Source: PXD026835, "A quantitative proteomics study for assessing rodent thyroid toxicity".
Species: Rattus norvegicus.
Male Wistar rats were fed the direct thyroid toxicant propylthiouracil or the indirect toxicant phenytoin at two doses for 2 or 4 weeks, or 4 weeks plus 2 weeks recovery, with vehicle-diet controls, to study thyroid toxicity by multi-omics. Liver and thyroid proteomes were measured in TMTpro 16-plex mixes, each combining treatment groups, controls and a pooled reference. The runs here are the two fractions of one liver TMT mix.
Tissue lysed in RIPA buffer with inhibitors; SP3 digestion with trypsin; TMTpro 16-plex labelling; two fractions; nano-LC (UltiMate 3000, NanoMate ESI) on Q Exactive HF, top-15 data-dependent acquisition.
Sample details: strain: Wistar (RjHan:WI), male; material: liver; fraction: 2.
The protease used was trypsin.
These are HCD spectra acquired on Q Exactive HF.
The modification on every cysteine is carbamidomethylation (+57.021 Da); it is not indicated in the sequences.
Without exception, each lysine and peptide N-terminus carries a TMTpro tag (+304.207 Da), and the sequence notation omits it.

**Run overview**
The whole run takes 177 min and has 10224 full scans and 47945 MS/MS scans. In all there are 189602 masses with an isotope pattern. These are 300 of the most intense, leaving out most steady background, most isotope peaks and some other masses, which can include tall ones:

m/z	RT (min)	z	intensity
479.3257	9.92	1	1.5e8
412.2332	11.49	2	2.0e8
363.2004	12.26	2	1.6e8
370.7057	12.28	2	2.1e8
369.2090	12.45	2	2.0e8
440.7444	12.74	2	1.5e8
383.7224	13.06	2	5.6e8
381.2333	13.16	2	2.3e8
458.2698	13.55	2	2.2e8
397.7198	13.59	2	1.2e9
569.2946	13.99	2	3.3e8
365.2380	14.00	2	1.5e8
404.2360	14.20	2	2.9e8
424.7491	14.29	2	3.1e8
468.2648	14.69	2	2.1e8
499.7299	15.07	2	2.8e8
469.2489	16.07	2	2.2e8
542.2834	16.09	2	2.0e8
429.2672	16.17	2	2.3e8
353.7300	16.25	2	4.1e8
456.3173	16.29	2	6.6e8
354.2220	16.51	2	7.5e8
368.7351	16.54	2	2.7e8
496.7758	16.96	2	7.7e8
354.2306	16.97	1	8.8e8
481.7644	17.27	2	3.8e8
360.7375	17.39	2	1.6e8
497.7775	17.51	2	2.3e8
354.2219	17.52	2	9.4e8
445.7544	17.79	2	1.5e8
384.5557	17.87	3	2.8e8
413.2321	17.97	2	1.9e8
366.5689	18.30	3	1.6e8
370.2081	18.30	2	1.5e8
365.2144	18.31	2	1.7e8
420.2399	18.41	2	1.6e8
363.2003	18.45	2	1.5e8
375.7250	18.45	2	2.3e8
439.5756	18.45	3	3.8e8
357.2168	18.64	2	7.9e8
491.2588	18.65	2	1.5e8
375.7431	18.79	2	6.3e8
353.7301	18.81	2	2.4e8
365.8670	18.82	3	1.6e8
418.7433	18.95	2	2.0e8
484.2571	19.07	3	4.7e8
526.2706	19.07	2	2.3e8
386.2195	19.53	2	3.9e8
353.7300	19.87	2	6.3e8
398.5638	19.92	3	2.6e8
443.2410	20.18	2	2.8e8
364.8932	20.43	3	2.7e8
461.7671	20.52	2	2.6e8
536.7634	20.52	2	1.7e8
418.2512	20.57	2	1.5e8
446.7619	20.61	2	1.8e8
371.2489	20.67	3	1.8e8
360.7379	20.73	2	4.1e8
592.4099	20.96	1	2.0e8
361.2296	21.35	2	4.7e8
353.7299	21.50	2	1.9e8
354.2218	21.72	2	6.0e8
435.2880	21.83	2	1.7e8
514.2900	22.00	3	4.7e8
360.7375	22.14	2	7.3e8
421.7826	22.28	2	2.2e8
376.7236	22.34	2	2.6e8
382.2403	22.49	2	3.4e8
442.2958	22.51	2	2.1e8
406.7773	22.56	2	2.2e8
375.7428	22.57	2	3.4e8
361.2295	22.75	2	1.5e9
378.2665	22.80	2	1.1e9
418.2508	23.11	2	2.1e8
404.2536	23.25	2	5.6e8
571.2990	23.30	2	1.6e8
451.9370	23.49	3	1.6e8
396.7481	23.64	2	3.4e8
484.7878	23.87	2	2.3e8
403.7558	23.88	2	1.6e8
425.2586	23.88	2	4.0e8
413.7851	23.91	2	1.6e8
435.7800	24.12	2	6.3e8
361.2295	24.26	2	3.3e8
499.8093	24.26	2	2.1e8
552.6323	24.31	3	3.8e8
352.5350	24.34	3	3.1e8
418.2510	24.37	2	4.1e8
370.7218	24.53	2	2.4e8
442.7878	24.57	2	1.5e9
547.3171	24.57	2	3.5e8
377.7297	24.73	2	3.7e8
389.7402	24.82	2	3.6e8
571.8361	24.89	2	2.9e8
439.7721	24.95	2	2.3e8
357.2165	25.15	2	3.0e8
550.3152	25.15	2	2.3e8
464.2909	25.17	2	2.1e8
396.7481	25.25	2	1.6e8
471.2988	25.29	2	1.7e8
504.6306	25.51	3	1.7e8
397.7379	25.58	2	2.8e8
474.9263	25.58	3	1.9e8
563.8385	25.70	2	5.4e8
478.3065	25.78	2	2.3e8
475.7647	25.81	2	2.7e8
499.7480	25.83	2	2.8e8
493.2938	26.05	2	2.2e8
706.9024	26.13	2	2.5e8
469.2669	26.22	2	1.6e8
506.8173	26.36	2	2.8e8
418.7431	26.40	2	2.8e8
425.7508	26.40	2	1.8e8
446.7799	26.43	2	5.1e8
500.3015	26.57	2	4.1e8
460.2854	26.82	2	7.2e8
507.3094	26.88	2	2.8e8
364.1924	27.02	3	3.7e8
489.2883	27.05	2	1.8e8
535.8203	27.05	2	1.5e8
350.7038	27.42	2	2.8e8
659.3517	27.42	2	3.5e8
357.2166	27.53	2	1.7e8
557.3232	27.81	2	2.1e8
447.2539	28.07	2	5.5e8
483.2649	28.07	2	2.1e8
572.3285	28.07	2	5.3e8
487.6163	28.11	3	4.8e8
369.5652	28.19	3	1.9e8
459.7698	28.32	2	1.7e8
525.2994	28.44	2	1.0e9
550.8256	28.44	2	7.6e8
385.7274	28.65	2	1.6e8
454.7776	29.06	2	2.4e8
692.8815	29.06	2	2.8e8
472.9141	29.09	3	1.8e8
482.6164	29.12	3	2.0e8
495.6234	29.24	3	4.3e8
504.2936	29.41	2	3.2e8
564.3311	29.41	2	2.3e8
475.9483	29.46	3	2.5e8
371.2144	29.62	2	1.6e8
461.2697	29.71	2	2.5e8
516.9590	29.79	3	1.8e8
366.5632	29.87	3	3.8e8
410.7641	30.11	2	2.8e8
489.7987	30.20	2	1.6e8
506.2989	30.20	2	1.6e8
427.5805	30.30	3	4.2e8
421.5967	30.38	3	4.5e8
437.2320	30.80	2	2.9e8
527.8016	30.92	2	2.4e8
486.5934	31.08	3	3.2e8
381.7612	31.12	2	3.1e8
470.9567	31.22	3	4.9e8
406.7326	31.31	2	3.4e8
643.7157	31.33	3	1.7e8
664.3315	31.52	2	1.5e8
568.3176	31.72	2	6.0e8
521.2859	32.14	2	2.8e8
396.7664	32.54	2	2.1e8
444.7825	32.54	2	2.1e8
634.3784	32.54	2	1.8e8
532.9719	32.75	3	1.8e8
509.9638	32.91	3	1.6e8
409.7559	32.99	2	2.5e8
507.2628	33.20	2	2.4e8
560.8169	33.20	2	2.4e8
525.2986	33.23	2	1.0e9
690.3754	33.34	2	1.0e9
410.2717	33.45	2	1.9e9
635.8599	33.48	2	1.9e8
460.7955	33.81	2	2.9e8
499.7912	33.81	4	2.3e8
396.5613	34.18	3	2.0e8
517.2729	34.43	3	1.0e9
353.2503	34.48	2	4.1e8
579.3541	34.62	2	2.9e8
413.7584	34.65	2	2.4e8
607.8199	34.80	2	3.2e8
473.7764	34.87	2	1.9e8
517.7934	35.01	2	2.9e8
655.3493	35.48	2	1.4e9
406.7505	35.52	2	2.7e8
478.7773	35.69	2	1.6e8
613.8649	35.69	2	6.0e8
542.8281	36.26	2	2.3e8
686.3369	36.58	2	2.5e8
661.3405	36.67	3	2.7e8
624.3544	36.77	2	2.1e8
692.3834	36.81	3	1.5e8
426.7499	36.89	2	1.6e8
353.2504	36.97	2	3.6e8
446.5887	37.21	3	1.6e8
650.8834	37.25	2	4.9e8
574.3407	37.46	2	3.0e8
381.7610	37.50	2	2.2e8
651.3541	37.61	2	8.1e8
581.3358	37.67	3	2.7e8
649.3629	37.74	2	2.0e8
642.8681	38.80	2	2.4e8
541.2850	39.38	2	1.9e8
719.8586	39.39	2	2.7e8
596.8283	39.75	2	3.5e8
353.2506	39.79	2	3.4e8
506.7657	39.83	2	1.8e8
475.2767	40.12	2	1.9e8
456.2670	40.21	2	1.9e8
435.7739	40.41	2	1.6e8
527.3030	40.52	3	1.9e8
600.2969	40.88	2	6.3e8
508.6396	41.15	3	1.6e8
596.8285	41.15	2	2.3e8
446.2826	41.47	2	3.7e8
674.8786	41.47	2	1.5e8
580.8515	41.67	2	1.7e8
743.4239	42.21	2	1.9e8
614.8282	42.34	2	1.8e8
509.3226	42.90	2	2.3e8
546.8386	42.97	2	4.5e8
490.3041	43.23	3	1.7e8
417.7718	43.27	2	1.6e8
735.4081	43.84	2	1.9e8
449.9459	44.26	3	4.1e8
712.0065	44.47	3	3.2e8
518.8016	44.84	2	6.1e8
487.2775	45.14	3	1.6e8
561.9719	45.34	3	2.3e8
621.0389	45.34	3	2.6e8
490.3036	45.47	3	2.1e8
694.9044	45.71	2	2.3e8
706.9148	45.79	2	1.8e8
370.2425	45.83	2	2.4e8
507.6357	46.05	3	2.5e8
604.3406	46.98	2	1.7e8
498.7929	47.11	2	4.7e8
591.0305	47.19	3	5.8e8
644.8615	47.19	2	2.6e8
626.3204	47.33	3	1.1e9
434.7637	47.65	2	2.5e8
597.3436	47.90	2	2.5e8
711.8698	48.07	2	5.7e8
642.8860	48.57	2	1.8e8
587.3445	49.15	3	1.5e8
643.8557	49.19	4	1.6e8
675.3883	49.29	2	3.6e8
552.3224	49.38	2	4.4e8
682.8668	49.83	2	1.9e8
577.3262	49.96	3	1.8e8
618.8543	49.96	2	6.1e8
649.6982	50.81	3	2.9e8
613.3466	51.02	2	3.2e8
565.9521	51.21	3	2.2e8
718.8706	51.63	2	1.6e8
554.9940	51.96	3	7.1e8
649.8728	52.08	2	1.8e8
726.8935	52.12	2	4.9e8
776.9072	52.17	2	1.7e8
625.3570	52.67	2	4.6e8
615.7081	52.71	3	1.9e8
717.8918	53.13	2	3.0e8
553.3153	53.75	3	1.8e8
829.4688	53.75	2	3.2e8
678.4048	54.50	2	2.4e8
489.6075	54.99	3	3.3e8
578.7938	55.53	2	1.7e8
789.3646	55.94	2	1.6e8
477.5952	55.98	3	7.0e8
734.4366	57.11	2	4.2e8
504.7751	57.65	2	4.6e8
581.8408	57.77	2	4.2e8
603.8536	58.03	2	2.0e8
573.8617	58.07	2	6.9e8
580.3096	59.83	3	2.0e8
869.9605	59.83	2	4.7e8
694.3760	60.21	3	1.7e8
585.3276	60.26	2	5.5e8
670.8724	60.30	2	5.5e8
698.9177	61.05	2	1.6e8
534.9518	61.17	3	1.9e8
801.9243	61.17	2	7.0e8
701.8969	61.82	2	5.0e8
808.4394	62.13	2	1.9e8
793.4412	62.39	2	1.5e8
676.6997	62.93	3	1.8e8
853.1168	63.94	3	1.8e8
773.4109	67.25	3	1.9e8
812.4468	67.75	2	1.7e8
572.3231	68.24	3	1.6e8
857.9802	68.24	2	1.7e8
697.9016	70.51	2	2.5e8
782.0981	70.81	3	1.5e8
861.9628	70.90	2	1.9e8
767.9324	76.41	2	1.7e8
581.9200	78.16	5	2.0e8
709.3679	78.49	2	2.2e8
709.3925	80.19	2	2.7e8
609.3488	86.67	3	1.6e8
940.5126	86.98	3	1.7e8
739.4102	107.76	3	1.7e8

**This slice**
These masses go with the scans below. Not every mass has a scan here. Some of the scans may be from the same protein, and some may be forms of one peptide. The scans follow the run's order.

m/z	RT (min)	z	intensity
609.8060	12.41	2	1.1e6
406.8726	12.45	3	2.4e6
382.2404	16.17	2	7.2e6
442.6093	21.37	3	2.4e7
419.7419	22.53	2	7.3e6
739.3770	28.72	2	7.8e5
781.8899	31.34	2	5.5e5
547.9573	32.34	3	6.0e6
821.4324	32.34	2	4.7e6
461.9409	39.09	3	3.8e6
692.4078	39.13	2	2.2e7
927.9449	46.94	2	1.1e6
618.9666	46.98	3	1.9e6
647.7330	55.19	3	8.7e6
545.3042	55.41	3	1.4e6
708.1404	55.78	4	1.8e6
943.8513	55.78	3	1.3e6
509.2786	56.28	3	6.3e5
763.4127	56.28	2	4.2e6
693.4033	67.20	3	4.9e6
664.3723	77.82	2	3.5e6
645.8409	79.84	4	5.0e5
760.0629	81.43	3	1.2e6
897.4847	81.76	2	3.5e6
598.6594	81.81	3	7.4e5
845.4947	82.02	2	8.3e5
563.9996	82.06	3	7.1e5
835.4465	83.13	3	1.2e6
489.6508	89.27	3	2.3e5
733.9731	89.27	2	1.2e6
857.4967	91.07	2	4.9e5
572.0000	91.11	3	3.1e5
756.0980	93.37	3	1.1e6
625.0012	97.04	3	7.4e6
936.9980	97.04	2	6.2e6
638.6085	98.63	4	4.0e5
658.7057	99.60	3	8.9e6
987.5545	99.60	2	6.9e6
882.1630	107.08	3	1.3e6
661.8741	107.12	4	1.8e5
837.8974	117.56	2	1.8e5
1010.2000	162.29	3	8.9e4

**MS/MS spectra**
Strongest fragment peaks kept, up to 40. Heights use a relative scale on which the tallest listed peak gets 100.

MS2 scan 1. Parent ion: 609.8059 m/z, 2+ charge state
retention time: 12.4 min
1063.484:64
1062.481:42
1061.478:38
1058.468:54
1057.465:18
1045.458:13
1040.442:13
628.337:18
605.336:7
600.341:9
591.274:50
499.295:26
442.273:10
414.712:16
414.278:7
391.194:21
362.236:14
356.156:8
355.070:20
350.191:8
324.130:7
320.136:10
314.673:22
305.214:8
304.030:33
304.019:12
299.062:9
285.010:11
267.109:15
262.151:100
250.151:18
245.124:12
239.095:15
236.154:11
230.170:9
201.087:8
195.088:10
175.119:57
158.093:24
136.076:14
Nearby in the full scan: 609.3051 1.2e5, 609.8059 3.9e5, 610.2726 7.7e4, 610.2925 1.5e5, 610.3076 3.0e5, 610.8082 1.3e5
Peak annotations:
175.12: y1 +R
262.15: y2 +S
391.19: y3 +E
591.27: y5 +AE
362.24: b1 +G
499.30: b2 +H
628.34: b3 +E
350.19: b4++ +A
414.71: b5++ +E
158.09: y1-NH3
245.12: y2-NH3
600.34: a3
201.09: EA internal
267.11: HE internal
305.21: tag ion
Assignment: GHEAEESR (99%)
Source protein: Oxysterol-binding protein (Osbp, D4A9D8)

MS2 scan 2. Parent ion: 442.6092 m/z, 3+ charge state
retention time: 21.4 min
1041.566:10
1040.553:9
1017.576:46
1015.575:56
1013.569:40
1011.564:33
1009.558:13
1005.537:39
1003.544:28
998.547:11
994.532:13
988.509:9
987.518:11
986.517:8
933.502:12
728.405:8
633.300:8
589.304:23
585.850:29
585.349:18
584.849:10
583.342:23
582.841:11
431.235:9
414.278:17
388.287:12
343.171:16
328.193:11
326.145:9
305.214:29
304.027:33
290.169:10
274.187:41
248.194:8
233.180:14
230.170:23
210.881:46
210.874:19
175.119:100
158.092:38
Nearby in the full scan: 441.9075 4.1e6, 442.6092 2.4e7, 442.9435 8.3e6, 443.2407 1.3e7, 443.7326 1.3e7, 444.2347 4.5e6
Peak annotations: none
Assignment: no peptide assigned

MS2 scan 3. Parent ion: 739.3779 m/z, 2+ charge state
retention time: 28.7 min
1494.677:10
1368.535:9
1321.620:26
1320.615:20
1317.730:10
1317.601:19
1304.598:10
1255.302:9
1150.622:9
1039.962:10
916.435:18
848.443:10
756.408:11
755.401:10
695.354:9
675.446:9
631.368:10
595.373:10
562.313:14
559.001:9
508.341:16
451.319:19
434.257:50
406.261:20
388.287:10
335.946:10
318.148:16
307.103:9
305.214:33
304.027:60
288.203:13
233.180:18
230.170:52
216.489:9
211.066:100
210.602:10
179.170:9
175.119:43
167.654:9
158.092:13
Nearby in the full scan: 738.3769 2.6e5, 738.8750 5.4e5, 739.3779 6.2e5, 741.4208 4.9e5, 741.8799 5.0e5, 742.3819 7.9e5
Peak annotations:
451.32: y1 +K
508.34: y2 +G
595.37: y3 +S
755.40: y4 +C
434.26: b1 +E
562.31: b2 +Q
406.26: a1
305.21: tag ion
756.41: y4 iso1
Assignment: EQCCSGK picked at isotope +1 (99%)
Source protein: Oxysterol-binding protein (Osbp, D4A9D8)

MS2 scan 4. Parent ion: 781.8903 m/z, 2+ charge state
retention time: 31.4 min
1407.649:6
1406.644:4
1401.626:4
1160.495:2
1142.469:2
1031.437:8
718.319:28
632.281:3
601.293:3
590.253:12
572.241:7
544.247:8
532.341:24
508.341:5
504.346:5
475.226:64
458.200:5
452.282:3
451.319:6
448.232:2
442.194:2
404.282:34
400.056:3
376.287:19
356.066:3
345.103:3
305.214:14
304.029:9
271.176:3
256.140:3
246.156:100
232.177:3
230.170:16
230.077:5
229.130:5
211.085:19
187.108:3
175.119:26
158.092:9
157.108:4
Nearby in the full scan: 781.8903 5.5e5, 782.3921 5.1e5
Peak annotations:
175.12: y1 +R
246.16: y2 +A
475.23: y5 +GGD
590.25: y6 +N[+0.9840]
1031.44: y11
404.28: b1 +V
532.34: b2 +Q
157.11: y1-H2O
158.09: y1-NH3
229.13: y2-NH3
458.20: y5-NH3
572.24: y6-H2O
1142.47: y12-NH3
376.29: a1
504.35: a2
230.08: N[+0.9840]GG internal
345.10: N[+0.9840]GGD internal
442.19: PASGE internal
305.21: tag ion
Assignment: VQPASGEN[+0.9840]GGDAR (99%)
Source protein: Oxysterol-binding protein (Osbp, D4A9D8)

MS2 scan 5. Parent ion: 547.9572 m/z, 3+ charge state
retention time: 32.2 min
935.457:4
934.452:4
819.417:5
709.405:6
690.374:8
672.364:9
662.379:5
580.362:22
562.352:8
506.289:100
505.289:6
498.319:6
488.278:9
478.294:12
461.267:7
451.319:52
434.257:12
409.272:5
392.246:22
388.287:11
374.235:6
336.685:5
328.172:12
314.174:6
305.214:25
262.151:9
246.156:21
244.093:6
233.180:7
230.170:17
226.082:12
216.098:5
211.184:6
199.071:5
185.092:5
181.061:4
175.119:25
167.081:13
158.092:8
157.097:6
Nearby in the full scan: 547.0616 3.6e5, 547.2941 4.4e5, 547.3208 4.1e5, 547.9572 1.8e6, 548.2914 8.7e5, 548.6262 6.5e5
Peak annotations:
451.32: y1 +K
580.36: y2 +E
709.41: y3 +E
392.25: b1 +S
506.29: b2 +N
690.37: b4 +PS
819.42: b5 +E
562.35: y2-H2O
935.46: y5-NH3
488.28: b2-H2O
672.36: b4-H2O
478.29: a2
662.38: a4
157.10: PS-CO internal
167.08: PS-H2O internal
185.09: PS internal
216.10: EN-CO internal
226.08: EN-H2O internal
244.09: EN internal
305.21: tag ion
Assignment: SNPSENEEK (99%)
Source protein: DnaJ homolog subfamily C member 3 (Dnajc3, Q9R0T3)

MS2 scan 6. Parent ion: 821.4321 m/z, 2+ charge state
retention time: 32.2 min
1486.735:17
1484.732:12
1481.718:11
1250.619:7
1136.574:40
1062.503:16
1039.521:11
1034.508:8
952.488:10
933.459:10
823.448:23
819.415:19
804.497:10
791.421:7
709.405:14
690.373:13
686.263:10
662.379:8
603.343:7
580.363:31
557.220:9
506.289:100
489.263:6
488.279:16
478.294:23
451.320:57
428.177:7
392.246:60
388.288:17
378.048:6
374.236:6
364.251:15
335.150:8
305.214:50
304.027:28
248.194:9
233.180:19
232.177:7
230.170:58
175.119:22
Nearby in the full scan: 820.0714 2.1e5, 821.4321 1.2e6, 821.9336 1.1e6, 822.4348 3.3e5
Same neutral mass as scan 5, at another charge and at about the same time. The peaks in common include that scan's b1, b2, b4, b5, y1, y2 and y3.
Peak annotations:
451.32: y1 +K
580.36: y2 +E
709.41: y3 +E
823.45: y4 +N
952.49: y5 +E
1039.52: y6 +S
1136.57: y7 +P
1250.62: y8 +N
392.25: b1 +S
506.29: b2 +N
603.34: b3 +P
690.37: b4 +S
819.42: b5 +E
933.46: b6 +N
1062.50: b7 +E
488.28: b2-H2O
489.26: b2-NH3
364.25: a1
478.29: a2
662.38: a4
791.42: a5
1034.51: a7
428.18: NPSE internal
557.22: PSENE internal
686.26: PSENEE internal
305.21: tag ion
Assignment: SNPSENEEK (99%)
Source protein: DnaJ homolog subfamily C member 3 (Dnajc3, Q9R0T3)

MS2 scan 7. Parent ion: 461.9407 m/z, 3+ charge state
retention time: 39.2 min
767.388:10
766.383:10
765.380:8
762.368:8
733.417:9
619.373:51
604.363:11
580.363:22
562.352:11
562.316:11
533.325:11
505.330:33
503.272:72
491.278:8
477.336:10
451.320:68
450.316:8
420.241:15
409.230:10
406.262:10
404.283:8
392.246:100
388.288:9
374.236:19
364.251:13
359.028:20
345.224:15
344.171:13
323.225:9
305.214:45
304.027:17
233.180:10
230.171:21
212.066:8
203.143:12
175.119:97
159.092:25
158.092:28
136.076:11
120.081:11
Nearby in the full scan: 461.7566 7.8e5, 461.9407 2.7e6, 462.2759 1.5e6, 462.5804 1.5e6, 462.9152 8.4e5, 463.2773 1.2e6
Peak annotations:
451.32: y1 +K
580.36: y2 +E
392.25: b1 +S
505.33: b2 +I
619.37: b3 +N
733.42: b4 +N
562.35: y2-H2O
364.25: a1
477.34: a2
305.21: tag ion
Assignment: SINNAEK (99%)
Source protein: Small ribosomal subunit protein uS8 (Rps15a, P62246)

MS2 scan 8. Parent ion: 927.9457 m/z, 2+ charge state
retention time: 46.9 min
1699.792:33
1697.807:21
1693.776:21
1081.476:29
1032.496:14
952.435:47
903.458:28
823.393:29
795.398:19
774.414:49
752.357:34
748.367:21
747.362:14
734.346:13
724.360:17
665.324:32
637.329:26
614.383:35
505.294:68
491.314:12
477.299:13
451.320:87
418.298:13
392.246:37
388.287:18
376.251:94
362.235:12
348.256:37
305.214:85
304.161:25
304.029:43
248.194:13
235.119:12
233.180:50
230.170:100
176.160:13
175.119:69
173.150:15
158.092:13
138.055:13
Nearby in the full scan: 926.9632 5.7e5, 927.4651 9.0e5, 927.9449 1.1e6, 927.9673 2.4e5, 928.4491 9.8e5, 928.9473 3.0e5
Peak annotations:
451.32: y1 +K
614.38: y2 +Y
774.41: y3 +C
903.46: y4 +E
1032.50: y5 +E
376.25: b1 +A
505.29: b2 +E
665.32: b3 +C
752.36: b4 +S
823.39: b5 +A
952.44: b6 +E
1081.48: b7 +E
734.35: b4-H2O
348.26: a1
477.30: a2
637.33: a3
724.36: a4
795.40: a5
305.21: tag ion
Assignment: AECSAEECYK (99%)
Source protein: NADP-dependent malic enzyme (Me1, P13697)

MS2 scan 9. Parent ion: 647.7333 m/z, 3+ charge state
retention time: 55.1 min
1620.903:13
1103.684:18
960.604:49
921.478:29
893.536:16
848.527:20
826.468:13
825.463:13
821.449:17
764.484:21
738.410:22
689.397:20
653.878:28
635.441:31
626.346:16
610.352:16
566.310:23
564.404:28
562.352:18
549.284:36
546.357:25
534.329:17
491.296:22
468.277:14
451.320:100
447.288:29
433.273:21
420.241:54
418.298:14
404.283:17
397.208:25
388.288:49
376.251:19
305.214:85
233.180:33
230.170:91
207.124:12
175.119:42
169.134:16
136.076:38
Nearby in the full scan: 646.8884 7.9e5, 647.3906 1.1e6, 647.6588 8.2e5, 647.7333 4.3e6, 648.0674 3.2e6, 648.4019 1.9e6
Peak annotations:
451.32: y1 +K
564.40: y2 +I
635.44: y3 +A
764.48: y4 +E
960.60: y6 +PV
420.24: b1 +D
549.28: b2 +E
491.30: b3++ +K
653.88: b6++ +PVE
689.40: b7++ +A
397.21: PVEA internal
305.21: tag ion
Assignment: DEKPVEAIK (99%)
Source protein: DnaJ homolog subfamily C member 3 (Dnajc3, Q9R0T3)

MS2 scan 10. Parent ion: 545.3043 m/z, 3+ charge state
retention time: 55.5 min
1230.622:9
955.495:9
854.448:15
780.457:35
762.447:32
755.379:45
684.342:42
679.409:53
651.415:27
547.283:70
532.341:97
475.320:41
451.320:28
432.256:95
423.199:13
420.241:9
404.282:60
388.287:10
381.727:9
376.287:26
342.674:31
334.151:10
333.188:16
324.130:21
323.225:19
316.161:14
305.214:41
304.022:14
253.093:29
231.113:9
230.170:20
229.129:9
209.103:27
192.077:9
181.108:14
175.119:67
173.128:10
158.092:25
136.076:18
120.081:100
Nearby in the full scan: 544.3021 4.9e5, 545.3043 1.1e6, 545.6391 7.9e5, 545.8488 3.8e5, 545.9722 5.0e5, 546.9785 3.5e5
Peak annotations:
175.12: y1 +R
333.19: y3 +SA
432.26: y4 +V
547.28: y5 +D
684.34: y6 +H
342.67: y6++
755.38: y7 +A
854.45: y8 +V
955.50: y9 +T
1230.62: y12 +AGF
404.28: b1 +V
475.32: b2 +A
532.34: b3 +G
679.41: b4 +F
780.46: b5 +T
158.09: y1-NH3
229.13: y2-NH3
316.16: y3-NH3
762.45: b5-H2O
376.29: a1
651.42: a4
181.11: AH-CO internal
209.10: AH internal
253.09: HD internal
324.13: AHD internal
423.20: VAHD internal
120.08: F immonium
305.21: tag ion
Assignment: VAGFTVAHDVSAR (99%)
Source protein: Oxaloacetate tautomerase Fahd2a, mitochondrial (Fahd2a, B2RYW9)

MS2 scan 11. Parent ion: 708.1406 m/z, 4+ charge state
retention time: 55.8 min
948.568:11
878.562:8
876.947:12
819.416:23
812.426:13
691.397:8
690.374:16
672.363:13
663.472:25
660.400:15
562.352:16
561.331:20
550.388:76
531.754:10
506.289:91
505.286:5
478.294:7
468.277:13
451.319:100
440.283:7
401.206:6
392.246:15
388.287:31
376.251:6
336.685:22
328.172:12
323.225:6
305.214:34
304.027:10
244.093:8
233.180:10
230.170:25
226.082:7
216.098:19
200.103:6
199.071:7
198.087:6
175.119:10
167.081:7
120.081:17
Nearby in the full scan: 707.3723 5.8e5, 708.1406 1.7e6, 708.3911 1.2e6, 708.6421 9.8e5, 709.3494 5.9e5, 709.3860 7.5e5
Compared with scan 5, this peptide measures about 1187.68 Da heavier. Shared peaks include that scan's b1, b2, b4, b5 and y1.
Peak annotations:
451.32: y1 +K
550.39: y2 +V
663.47: y3 +L
878.56: y5 +SQ
392.25: b1 +S
506.29: b2 +N
690.37: b4 +PS
819.42: b5 +E
812.43: b9++
876.95: b10++ +E
672.36: b4-H2O
478.29: a2
198.09: QS-H2O internal
200.10: AQ internal
216.10: QS internal
226.08: EN-H2O internal
244.09: EN internal
562.35: EK internal
691.40: EEK internal
305.21: tag ion
Assignment: SNPSENEEKEAQSQLVK (99%)
Source protein: DnaJ homolog subfamily C member 3 (Dnajc3, Q9R0T3)

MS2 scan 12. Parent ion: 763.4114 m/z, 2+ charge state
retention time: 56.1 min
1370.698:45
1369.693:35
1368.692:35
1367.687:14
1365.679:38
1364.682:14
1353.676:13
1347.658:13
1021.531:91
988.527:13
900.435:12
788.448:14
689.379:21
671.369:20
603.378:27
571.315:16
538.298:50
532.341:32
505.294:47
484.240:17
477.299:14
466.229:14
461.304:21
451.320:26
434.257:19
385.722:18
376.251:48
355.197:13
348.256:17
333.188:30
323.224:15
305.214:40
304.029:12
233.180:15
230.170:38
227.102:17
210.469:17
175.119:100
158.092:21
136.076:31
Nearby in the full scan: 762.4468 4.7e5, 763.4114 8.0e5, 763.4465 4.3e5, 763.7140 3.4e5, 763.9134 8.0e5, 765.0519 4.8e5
Peak annotations:
175.12: y1 +R
538.30: y4 +YTV
1021.53: y9
376.25: b1 +A
505.29: b2 +E
689.38: b4 +PS
788.45: b5 +V
988.53: b7 +AE
158.09: y1-NH3
671.37: b4-H2O
348.26: a1
477.30: a2
227.10: EP internal
355.20: PSVA internal
484.24: PSVAE internal
136.08: Y immonium
305.21: tag ion
Assignment: AEPSVAEYTVR (99%)
Source protein: DnaJ homolog subfamily C member 3 (Dnajc3, Q9R0T3)

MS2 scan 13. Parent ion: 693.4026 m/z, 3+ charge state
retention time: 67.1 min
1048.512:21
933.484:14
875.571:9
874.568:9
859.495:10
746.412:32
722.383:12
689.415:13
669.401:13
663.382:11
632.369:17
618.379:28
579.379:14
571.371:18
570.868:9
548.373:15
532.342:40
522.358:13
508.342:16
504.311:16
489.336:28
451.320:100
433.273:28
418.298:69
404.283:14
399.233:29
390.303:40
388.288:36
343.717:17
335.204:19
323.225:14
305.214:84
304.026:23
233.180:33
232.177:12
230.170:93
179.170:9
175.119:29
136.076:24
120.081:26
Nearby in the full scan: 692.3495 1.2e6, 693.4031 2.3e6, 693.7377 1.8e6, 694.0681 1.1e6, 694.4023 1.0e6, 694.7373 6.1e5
Peak annotations:
451.32: y1 +K
418.30: b1 +L
489.34: b2 +A
618.38: b3 +E
689.42: b4 +A
933.48: b6 +ED
1048.51: b7 +D
390.30: a1
120.08: F immonium
305.21: tag ion
Assignment: LAEAEDDFKK (99%)
Source protein: DnaJ homolog subfamily C member 3 (Dnajc3, Q9R0T3)

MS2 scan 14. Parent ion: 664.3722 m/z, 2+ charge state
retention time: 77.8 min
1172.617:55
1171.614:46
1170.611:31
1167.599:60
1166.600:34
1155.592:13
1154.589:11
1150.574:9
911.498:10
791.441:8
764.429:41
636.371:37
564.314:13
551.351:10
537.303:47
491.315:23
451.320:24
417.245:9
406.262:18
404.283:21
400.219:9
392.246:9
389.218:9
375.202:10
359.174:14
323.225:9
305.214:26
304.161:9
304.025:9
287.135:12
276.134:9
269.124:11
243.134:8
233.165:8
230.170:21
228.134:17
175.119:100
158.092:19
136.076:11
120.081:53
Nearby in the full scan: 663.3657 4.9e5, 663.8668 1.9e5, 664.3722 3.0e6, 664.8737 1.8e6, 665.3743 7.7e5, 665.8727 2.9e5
Peak annotations:
175.12: y1 +R
304.16: y2 +E
417.25: y3 +L
564.31: y4 +F
791.44: y6 +VQ
406.26: b1 +T
537.30: b2 +M
636.37: b3 +V
764.43: b4 +Q
911.50: b5 +F
158.09: y1-NH3
287.14: y2-NH3
400.22: y3-NH3
228.13: VQ internal
243.13: LE internal
276.13: QF internal
359.17: MVQ internal
375.20: VQF internal
389.22: QFL internal
120.08: F immonium
305.21: tag ion
Assignment: TMVQFLER (99%)
Source protein: Oxaloacetate tautomerase Fahd2a, mitochondrial (Fahd2a, B2RYW9)

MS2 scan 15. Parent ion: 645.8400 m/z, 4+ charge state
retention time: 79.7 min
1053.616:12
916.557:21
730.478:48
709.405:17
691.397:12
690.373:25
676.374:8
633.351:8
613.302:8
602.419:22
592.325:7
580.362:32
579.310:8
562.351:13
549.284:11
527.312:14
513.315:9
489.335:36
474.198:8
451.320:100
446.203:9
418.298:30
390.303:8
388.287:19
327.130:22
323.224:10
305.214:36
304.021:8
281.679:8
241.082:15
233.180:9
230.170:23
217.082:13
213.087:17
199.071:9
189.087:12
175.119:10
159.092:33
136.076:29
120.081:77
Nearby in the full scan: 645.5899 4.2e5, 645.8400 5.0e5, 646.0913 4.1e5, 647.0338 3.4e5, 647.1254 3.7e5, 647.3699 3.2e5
Peak annotations:
451.32: y1 +K
580.36: y2 +E
709.41: y3 +E
418.30: b1 +L
489.34: b2 +A
602.42: b3 +L
730.48: b4 +Q
916.56: b5 +W
1053.62: b6 +H
527.31: b6++
633.35: b8++ +PD
690.37: b9++ +N
562.35: y2-H2O
281.68: y2-H2O++
691.40: y3-H2O
390.30: a1
189.09: SE-CO internal
199.07: SE-H2O internal
213.09: PD internal
217.08: SE internal
327.13: PDN internal
474.20: PDNF internal
120.08: F immonium
159.09: W immonium
305.21: tag ion
Assignment: LALQWHPDNFQSEEEK picked at isotope +1 (98%)
Source protein: DnaJ homolog subfamily C member 3 (Dnajc3, Q9R0T3)

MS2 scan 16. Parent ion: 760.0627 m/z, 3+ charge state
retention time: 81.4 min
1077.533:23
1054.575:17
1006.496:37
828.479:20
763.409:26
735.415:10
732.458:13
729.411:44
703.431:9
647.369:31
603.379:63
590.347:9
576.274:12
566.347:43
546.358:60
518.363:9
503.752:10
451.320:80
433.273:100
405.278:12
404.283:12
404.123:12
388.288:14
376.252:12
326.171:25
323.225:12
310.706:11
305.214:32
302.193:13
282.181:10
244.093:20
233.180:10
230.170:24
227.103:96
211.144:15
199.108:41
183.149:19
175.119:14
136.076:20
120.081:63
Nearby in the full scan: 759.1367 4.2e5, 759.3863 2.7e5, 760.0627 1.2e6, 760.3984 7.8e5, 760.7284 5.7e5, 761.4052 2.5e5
Peak annotations:
451.32: y1 +K
566.35: y2 +D
729.41: y3 +Y
828.48: y4 +V
1054.58: y6 +PE
433.27: b1 +Q
546.36: b2 +L
603.38: b3 +G
763.41: b4 +C
1006.50: b6 +QD
1077.53: b7 +A
405.28: a1
518.36: a2
735.42: a4
199.11: PE-CO internal
227.10: PE internal
244.09: QD internal
326.17: PEV internal
404.12: CQD internal
120.08: F immonium
136.08: Y immonium
305.21: tag ion
Assignment: QLGCQDAFPEVYDK (99%)
Source protein: Delta(24)-sterol reductase (Dhcr24, Q5BQE6)

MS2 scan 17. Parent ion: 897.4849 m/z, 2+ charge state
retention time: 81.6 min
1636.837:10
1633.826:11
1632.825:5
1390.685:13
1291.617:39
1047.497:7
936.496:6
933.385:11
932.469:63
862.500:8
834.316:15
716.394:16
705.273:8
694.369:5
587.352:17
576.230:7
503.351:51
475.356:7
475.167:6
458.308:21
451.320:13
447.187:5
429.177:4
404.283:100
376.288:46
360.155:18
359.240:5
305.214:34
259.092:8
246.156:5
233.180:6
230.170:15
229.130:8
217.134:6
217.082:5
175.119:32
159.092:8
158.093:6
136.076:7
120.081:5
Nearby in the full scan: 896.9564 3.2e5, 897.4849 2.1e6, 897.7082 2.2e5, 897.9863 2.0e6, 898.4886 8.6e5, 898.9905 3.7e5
Peak annotations:
175.12: y1 +R
246.16: y2 +A
359.24: y3 +I
458.31: y4 +V
587.35: y5 +E
716.39: y6 +E
932.47: y8 +SE
1047.50: y9 +D
1291.62: y11 +PF
1390.69: y12 +V
404.28: b1 +V
503.35: b2 +V
862.50: b5 +PFD
158.09: y1-NH3
229.13: y2-NH3
376.29: a1
475.36: a2
217.08: SE internal
259.09: EE internal
360.16: PFD internal
447.19: PFDS internal
475.17: SEEE internal
576.23: PFDSE internal
705.27: PFDSEE internal
120.08: F immonium
305.21: tag ion
Assignment: VVPFDSEEEVIAR (99%)
Source protein: 2-aminomuconic semialdehyde dehydrogenase (Aldh8a1, D3ZXY4)

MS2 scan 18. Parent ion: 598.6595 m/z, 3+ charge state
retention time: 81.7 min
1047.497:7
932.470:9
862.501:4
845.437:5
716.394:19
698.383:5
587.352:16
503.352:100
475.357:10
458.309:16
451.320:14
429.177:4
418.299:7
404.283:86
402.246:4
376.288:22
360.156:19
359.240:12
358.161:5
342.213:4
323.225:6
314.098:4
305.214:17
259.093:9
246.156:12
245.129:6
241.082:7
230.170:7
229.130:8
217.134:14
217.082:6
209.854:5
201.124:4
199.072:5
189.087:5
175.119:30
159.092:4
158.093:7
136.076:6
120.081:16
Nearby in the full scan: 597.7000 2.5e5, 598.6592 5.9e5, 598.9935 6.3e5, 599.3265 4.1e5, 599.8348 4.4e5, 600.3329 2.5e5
The same neutral mass as scan 17, in a different charge state and at about the same time. Shared peaks include that scan's y1, y2, y3, y4, y5, y6, y8 and y9.
Peak annotations:
175.12: y1 +R
246.16: y2 +A
359.24: y3 +I
458.31: y4 +V
587.35: y5 +E
716.39: y6 +E
845.44: y7 +E
932.47: y8 +S
1047.50: y9 +D
404.28: b1 +V
503.35: b2 +V
862.50: b5 +PFD
158.09: y1-NH3
229.13: y2-NH3
342.21: y3-NH3
698.38: y6-H2O
376.29: a1
475.36: a2
189.09: SE-CO internal
199.07: SE-H2O internal
217.08: SE internal
217.13: PF-CO internal
241.08: EE-H2O internal
245.13: PF internal
259.09: EE internal
358.16: EEV internal
360.16: PFD internal
120.08: F immonium
305.21: tag ion
Assignment: VVPFDSEEEVIAR (99%)
Source protein: 2-aminomuconic semialdehyde dehydrogenase (Aldh8a1, D3ZXY4)

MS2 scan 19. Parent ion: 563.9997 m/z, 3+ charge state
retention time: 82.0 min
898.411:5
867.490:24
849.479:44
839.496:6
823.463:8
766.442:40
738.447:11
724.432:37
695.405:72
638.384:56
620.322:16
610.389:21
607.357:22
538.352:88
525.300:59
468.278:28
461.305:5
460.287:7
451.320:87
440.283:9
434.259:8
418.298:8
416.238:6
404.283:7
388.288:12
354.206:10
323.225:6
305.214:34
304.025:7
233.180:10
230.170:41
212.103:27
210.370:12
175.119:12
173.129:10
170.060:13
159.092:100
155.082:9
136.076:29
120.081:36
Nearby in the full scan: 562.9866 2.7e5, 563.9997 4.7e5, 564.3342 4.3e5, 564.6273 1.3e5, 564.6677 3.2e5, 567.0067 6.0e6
Peak annotations:
451.32: y1 +K
538.35: y2 +S
724.43: y3 +W
468.28: b1 +Y
525.30: b2 +G
638.38: b3 +L
695.41: b4 +G
766.44: b5 +A
867.49: b6 +T
354.21: y3-NH3++
849.48: b6-H2O
440.28: a1
610.39: a3
738.45: a5
839.50: a6
136.08: Y immonium
159.09: W immonium
305.21: tag ion
Assignment: YGLGATVWSK (99%)
Source protein: 2-aminomuconic semialdehyde dehydrogenase (Aldh8a1, D3ZXY4)

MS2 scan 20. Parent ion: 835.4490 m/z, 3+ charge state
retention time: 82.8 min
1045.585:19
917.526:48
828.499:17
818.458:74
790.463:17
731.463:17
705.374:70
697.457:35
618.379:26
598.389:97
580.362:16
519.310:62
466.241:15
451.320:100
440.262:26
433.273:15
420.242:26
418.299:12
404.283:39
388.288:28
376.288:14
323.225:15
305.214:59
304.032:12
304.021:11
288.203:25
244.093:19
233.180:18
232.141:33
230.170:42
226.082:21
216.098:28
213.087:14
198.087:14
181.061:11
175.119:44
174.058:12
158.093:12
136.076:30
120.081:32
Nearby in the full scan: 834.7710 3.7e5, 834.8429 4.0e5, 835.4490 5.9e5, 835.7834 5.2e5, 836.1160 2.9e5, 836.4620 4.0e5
Peak annotations:
451.32: y1 +K
598.39: y2 +F
697.46: y3 +V
828.50: y4 +M
404.28: b1 +V
519.31: b2 +N[+0.9840]
705.37: b4 +GE
818.46: b5 +I
917.53: b6 +V
1045.59: b7 +Q
376.29: a1
790.46: a5
198.09: QS-H2O internal
216.10: QS internal
120.08: F immonium
305.21: tag ion
Assignment: VN[+0.9840]GEIVQSSNTNQMVFK (99%)
Source protein: Oxaloacetate tautomerase Fahd2a, mitochondrial (Fahd2a, B2RYW9)

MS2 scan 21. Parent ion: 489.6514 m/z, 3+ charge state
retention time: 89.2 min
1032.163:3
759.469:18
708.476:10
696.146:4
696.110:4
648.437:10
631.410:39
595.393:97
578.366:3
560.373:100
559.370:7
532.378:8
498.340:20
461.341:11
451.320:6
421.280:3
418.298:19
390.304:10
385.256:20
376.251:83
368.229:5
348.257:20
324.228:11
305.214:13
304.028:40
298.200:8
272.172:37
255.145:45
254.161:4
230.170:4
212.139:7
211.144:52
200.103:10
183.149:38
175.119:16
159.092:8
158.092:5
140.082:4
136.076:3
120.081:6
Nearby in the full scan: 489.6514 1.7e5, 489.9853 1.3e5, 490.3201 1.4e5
Peak annotations:
175.12: y1 +R
272.17: y2 +P
385.26: y3 +I
498.34: y4 +L
595.39: y5 +P
298.20: y5++
708.48: y6 +L
376.25: b1 +A
560.37: b3 +LA
631.41: b4 +A
759.47: b5 +Q
158.09: y1-NH3
254.16: y2-H2O
255.15: y2-NH3
368.23: y3-NH3
578.37: y5-NH3
348.26: a1
461.34: a2
532.38: a3
183.15: LP-CO internal
200.10: AQ internal
211.14: LP internal
324.23: LPL internal
421.28: PLIP internal
305.21: tag ion
Assignment: ALAAQLPLIPR (99%)
Source protein: Oxaloacetate tautomerase Fahd2a, mitochondrial (Fahd2a, B2RYW9)

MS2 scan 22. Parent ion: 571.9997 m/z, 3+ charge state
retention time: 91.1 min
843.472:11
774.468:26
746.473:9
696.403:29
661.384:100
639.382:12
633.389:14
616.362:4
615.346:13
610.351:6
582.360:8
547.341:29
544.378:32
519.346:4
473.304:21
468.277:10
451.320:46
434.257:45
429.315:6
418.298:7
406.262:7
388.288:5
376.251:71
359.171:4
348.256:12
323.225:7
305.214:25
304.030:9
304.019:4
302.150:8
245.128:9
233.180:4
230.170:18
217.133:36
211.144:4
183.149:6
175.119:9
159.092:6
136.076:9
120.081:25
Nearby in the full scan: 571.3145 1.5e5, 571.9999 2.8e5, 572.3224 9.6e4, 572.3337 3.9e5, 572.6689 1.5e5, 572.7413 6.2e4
Peak annotations:
451.32: y1 +K
582.36: y2 +M
639.38: y3 +G
696.40: y4 +G
843.47: y5 +F
434.26: b1 +E
547.34: b2 +L
661.38: b3 +N
774.47: b4 +L
406.26: a1
519.35: a2
633.39: a3
746.47: a4
183.15: LP-CO internal
211.14: LP internal
217.13: PF-CO internal
245.13: PF internal
302.15: PFG internal
359.17: PFGG internal
120.08: F immonium
305.21: tag ion
Assignment: ELNLPFGGMK (99%)
Source protein: 2-aminomuconic semialdehyde dehydrogenase (Aldh8a1, D3ZXY4)

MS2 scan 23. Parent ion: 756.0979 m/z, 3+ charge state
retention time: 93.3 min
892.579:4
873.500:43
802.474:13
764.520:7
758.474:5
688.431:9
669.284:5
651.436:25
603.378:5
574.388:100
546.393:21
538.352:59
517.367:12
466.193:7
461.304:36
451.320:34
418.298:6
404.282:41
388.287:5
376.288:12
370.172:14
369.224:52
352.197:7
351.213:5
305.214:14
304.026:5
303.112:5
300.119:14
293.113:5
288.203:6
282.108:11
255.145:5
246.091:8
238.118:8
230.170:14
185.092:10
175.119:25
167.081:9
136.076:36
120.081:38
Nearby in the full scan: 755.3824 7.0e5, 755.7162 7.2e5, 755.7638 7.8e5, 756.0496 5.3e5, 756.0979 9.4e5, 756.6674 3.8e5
Peak annotations:
451.32: y1 +K
538.35: y2 +S
651.44: y3 +I
764.52: y4 +L
892.58: y6 +GA
404.28: b1 +V
461.30: b2 +G
574.39: b3 +I
758.47: b5 +PS
873.50: b6 +D
376.29: a1
546.39: a3
167.08: PS-H2O internal
185.09: PS internal
246.09: NM internal
282.11: PSD-H2O internal
300.12: PSD internal
303.11: NMG internal
370.17: PSAN internal
305.21: tag ion
Assignment: VGIPSDPSANMGALISK picked at isotope +1 (99%)
Source protein: 2-aminomuconic semialdehyde dehydrogenase (Aldh8a1, D3ZXY4)

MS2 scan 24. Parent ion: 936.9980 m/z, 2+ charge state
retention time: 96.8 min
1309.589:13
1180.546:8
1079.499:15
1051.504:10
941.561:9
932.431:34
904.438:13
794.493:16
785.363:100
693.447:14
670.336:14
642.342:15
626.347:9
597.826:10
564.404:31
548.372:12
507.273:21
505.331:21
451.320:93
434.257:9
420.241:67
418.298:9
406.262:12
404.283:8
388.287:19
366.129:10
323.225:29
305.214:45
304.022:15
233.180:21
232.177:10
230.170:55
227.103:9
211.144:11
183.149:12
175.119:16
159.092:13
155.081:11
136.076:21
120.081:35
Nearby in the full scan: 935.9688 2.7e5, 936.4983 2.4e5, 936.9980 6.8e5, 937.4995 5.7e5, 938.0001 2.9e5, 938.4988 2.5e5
Peak annotations:
451.32: y1 +K
564.40: y2 +I
693.45: y3 +E
794.49: y4 +T
941.56: y5 +F
420.24: b1 +D
507.27: b2 +S
670.34: b3 +Y
785.36: b4 +D
932.43: b5 +F
1079.50: b6 +F
1180.55: b7 +T
1309.59: b8 +E
642.34: a3
904.44: a5
1051.50: a6
366.13: SYD internal
120.08: F immonium
136.08: Y immonium
305.21: tag ion
Assignment: DSYDFFTEIK (99%)
Source protein: 2-aminomuconic semialdehyde dehydrogenase (Aldh8a1, D3ZXY4)

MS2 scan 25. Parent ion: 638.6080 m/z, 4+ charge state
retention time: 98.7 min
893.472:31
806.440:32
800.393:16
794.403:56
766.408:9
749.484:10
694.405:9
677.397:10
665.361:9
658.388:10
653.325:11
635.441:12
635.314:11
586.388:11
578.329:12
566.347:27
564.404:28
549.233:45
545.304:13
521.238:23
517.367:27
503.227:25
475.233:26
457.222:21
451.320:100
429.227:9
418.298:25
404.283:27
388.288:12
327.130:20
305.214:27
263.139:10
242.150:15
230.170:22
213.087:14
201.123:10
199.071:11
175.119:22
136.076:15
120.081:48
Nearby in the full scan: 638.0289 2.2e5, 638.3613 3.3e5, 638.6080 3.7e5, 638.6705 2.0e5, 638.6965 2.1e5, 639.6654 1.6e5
Peak annotations:
451.32: y1 +K
564.40: y2 +L
635.44: y3 +A
749.48: y4 +N
418.30: b1 +I
578.33: b2 +C
665.36: b3 +S
794.40: b4 +E
893.47: b5 +V
766.41: a4
327.13: PDN internal
305.21: tag ion
Assignment: ICSEVLQLEPDNVNALK picked at isotope +1 (98%)
Source protein: DnaJ homolog subfamily C member 3 (Dnajc3, Q9R0T3)

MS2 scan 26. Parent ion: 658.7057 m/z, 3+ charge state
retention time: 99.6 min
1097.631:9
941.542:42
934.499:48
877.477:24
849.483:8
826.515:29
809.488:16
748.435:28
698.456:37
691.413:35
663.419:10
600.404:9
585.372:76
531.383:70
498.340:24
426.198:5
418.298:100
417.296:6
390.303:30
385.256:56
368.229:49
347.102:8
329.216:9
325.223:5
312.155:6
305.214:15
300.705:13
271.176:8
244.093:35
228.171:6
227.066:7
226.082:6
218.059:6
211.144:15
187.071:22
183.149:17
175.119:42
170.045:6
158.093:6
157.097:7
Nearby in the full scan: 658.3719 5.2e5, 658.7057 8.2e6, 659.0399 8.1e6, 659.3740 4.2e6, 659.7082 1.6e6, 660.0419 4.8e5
Peak annotations:
175.12: y1 +R
385.26: y3 +PL
498.34: y4 +L
585.37: y5 +S
698.46: y6 +L
826.52: y7 +Q
941.54: y8 +D
1097.63: y10 +GV
418.30: b1 +I
531.38: b2 +L
691.41: b3 +C
748.44: b4 +G
877.48: b5 +E
934.50: b6 +G
158.09: y1-NH3
271.18: y2-NH3
368.23: y3-NH3
809.49: y7-NH3
390.30: a1
663.42: a3
849.48: a5
157.10: GV internal
183.15: LP-CO internal
187.07: GE internal
211.14: LP internal
218.06: CG internal
244.09: DQ internal
347.10: CGE internal
305.21: tag ion
Assignment: ILCGEGVDQLSLPLR (99%)
Source protein: 2-aminomuconic semialdehyde dehydrogenase (Aldh8a1, D3ZXY4)

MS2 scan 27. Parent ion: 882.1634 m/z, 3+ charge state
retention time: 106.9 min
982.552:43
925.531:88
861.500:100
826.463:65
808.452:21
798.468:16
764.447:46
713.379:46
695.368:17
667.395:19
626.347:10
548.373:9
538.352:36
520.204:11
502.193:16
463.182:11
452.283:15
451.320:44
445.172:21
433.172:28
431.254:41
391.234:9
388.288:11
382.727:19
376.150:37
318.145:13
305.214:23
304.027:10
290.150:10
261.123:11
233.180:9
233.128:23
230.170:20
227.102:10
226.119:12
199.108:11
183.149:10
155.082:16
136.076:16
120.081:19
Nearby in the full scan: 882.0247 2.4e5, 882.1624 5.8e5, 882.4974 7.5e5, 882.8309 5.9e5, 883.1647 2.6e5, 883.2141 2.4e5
Peak annotations:
451.32: y1 +K
538.35: y2 +S
667.40: y3 +E
764.45: y4 +P
382.73: y4++
861.50: y5 +P
431.25: y5++
452.28: b1 +F
626.35: b3 +SS
713.38: b4 +S
826.46: b5 +I
925.53: b6 +V
982.55: b7 +G
695.37: b4-H2O
808.45: b5-H2O
798.47: a5
155.08: GP internal
199.11: PE-CO internal
227.10: PE internal
233.13: PY-CO internal
261.12: PY internal
318.15: GPY internal
376.15: PYD internal
433.17: GPYD internal
463.18: PYDS internal
120.08: F immonium
136.08: Y immonium
305.21: tag ion
Assignment: FSSSIVGPYDSIILPPESK (99%)
Source protein: Oxaloacetate tautomerase Fahd2a, mitochondrial (Fahd2a, B2RYW9)

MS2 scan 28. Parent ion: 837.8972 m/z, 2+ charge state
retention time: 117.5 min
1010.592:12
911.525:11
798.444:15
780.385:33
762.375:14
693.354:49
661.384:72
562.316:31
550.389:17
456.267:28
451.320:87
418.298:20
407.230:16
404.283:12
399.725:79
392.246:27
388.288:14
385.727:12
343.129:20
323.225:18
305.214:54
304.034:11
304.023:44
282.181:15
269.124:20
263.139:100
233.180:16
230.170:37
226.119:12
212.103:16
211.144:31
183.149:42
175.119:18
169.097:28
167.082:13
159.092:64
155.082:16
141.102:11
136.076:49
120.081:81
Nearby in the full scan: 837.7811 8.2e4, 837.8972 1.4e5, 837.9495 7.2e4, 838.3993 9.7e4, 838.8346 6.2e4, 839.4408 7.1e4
Peak annotations:
263.14: y2 +PF
392.25: b1 +S
693.35: b3 +WD
780.39: b4 +S
762.38: b4-H2O
120.08: F immonium
159.09: W immonium
305.21: tag ion
Assignment: SWDSWQGFNPF (60%); something else (40%)
Source protein: DnaJ homolog subfamily C member 3 (Dnajc3, Q9R0T3), if the peptide is right

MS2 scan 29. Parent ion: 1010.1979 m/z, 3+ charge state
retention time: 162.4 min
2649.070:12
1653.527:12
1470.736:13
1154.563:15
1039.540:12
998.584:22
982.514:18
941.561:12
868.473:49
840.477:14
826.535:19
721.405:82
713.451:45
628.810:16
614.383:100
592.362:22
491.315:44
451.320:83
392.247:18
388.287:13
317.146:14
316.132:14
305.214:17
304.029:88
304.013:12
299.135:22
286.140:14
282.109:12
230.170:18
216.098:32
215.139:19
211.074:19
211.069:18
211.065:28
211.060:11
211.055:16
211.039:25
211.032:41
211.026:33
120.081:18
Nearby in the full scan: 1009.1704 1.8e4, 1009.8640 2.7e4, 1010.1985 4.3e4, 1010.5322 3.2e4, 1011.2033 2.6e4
Peak annotations: none
Assignment: unassigned

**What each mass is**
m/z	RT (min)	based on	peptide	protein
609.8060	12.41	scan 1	GHEAEESR	Osbp
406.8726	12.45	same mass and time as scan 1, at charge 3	GHEAEESR	Osbp
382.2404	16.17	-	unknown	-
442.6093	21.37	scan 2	unknown	-
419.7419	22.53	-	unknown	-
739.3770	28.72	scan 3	EQCCSGK picked at isotope +1	Osbp
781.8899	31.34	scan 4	VQPASGEN[+0.9840]GGDAR	Osbp
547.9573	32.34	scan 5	SNPSENEEK	Dnajc3
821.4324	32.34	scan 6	SNPSENEEK	Dnajc3
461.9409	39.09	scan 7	SINNAEK	Rps15a
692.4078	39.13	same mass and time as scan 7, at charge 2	SINNAEK	Rps15a
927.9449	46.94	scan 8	AECSAEECYK	Me1
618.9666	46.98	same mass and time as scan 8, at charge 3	AECSAEECYK	Me1
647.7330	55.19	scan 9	DEKPVEAIK	Dnajc3
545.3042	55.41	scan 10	VAGFTVAHDVSAR	Fahd2a
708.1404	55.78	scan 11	SNPSENEEKEAQSQLVK	Dnajc3
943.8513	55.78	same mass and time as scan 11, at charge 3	SNPSENEEKEAQSQLVK	Dnajc3
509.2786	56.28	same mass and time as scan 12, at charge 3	AEPSVAEYTVR	Dnajc3
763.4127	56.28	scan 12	AEPSVAEYTVR	Dnajc3
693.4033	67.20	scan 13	LAEAEDDFKK	Dnajc3
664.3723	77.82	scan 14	TMVQFLER	Fahd2a
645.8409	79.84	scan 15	LALQWHPDNFQSEEEK picked at isotope +1	Dnajc3
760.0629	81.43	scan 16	QLGCQDAFPEVYDK	Dhcr24
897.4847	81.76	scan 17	VVPFDSEEEVIAR	Aldh8a1
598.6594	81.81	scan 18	VVPFDSEEEVIAR	Aldh8a1
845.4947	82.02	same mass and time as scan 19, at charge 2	YGLGATVWSK	Aldh8a1
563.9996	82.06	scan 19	YGLGATVWSK	Aldh8a1
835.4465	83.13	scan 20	VN[+0.9840]GEIVQSSNTNQMVFK	Fahd2a
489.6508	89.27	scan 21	ALAAQLPLIPR	Fahd2a
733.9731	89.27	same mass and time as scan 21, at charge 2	ALAAQLPLIPR	Fahd2a
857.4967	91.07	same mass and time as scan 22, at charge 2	ELNLPFGGMK	Aldh8a1
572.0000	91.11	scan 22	ELNLPFGGMK	Aldh8a1
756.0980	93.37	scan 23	VGIPSDPSANMGALISK picked at isotope +1	Aldh8a1
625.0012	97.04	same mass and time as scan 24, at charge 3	DSYDFFTEIK	Aldh8a1
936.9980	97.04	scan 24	DSYDFFTEIK	Aldh8a1
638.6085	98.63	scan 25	ICSEVLQLEPDNVNALK picked at isotope +1	Dnajc3
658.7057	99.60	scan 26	ILCGEGVDQLSLPLR	Aldh8a1
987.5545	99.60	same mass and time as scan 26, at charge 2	ILCGEGVDQLSLPLR	Aldh8a1
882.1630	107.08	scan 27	FSSSIVGPYDSIILPPESK	Fahd2a
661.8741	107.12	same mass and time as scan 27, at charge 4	FSSSIVGPYDSIILPPESK	Fahd2a
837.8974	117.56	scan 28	SWDSWQGFNPF (uncertain)	Dnajc3, if the peptide is right
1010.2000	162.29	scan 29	unknown	-

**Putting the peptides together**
- Scans 1, 3 and 4: 3 peptides of Oxysterol-binding protein (Osbp, D4A9D8). These scans cover residues 339-345, 653-665 and 668-675 of its 805 residues.
- Scans 5, 6, 9, 11, 12, 13, 15 and 25: 7 peptides of DnaJ homolog subfamily C member 3 (Dnajc3, Q9R0T3). These scans cover residues 121-130, 134-150, 297-307, 319-344 and 417-432 of its 504 residues. Scan 28 may belong here too.
- Scans 10, 14, 20, 21 and 27: 5 peptides of Oxaloacetate tautomerase Fahd2a, mitochondrial (Fahd2a, B2RYW9). These scans cover residues 65-72, 83-93, 136-154, 182-194 and 238-254 of its 313 residues.
- Scans 17, 18, 19, 22, 23, 24 and 26: 6 peptides of 2-aminomuconic semialdehyde dehydrogenase (Aldh8a1, D3ZXY4). These scans cover residues 316-332, 352-366, 399-411, 417-426, 452-461 and 472-481 of its 487 residues.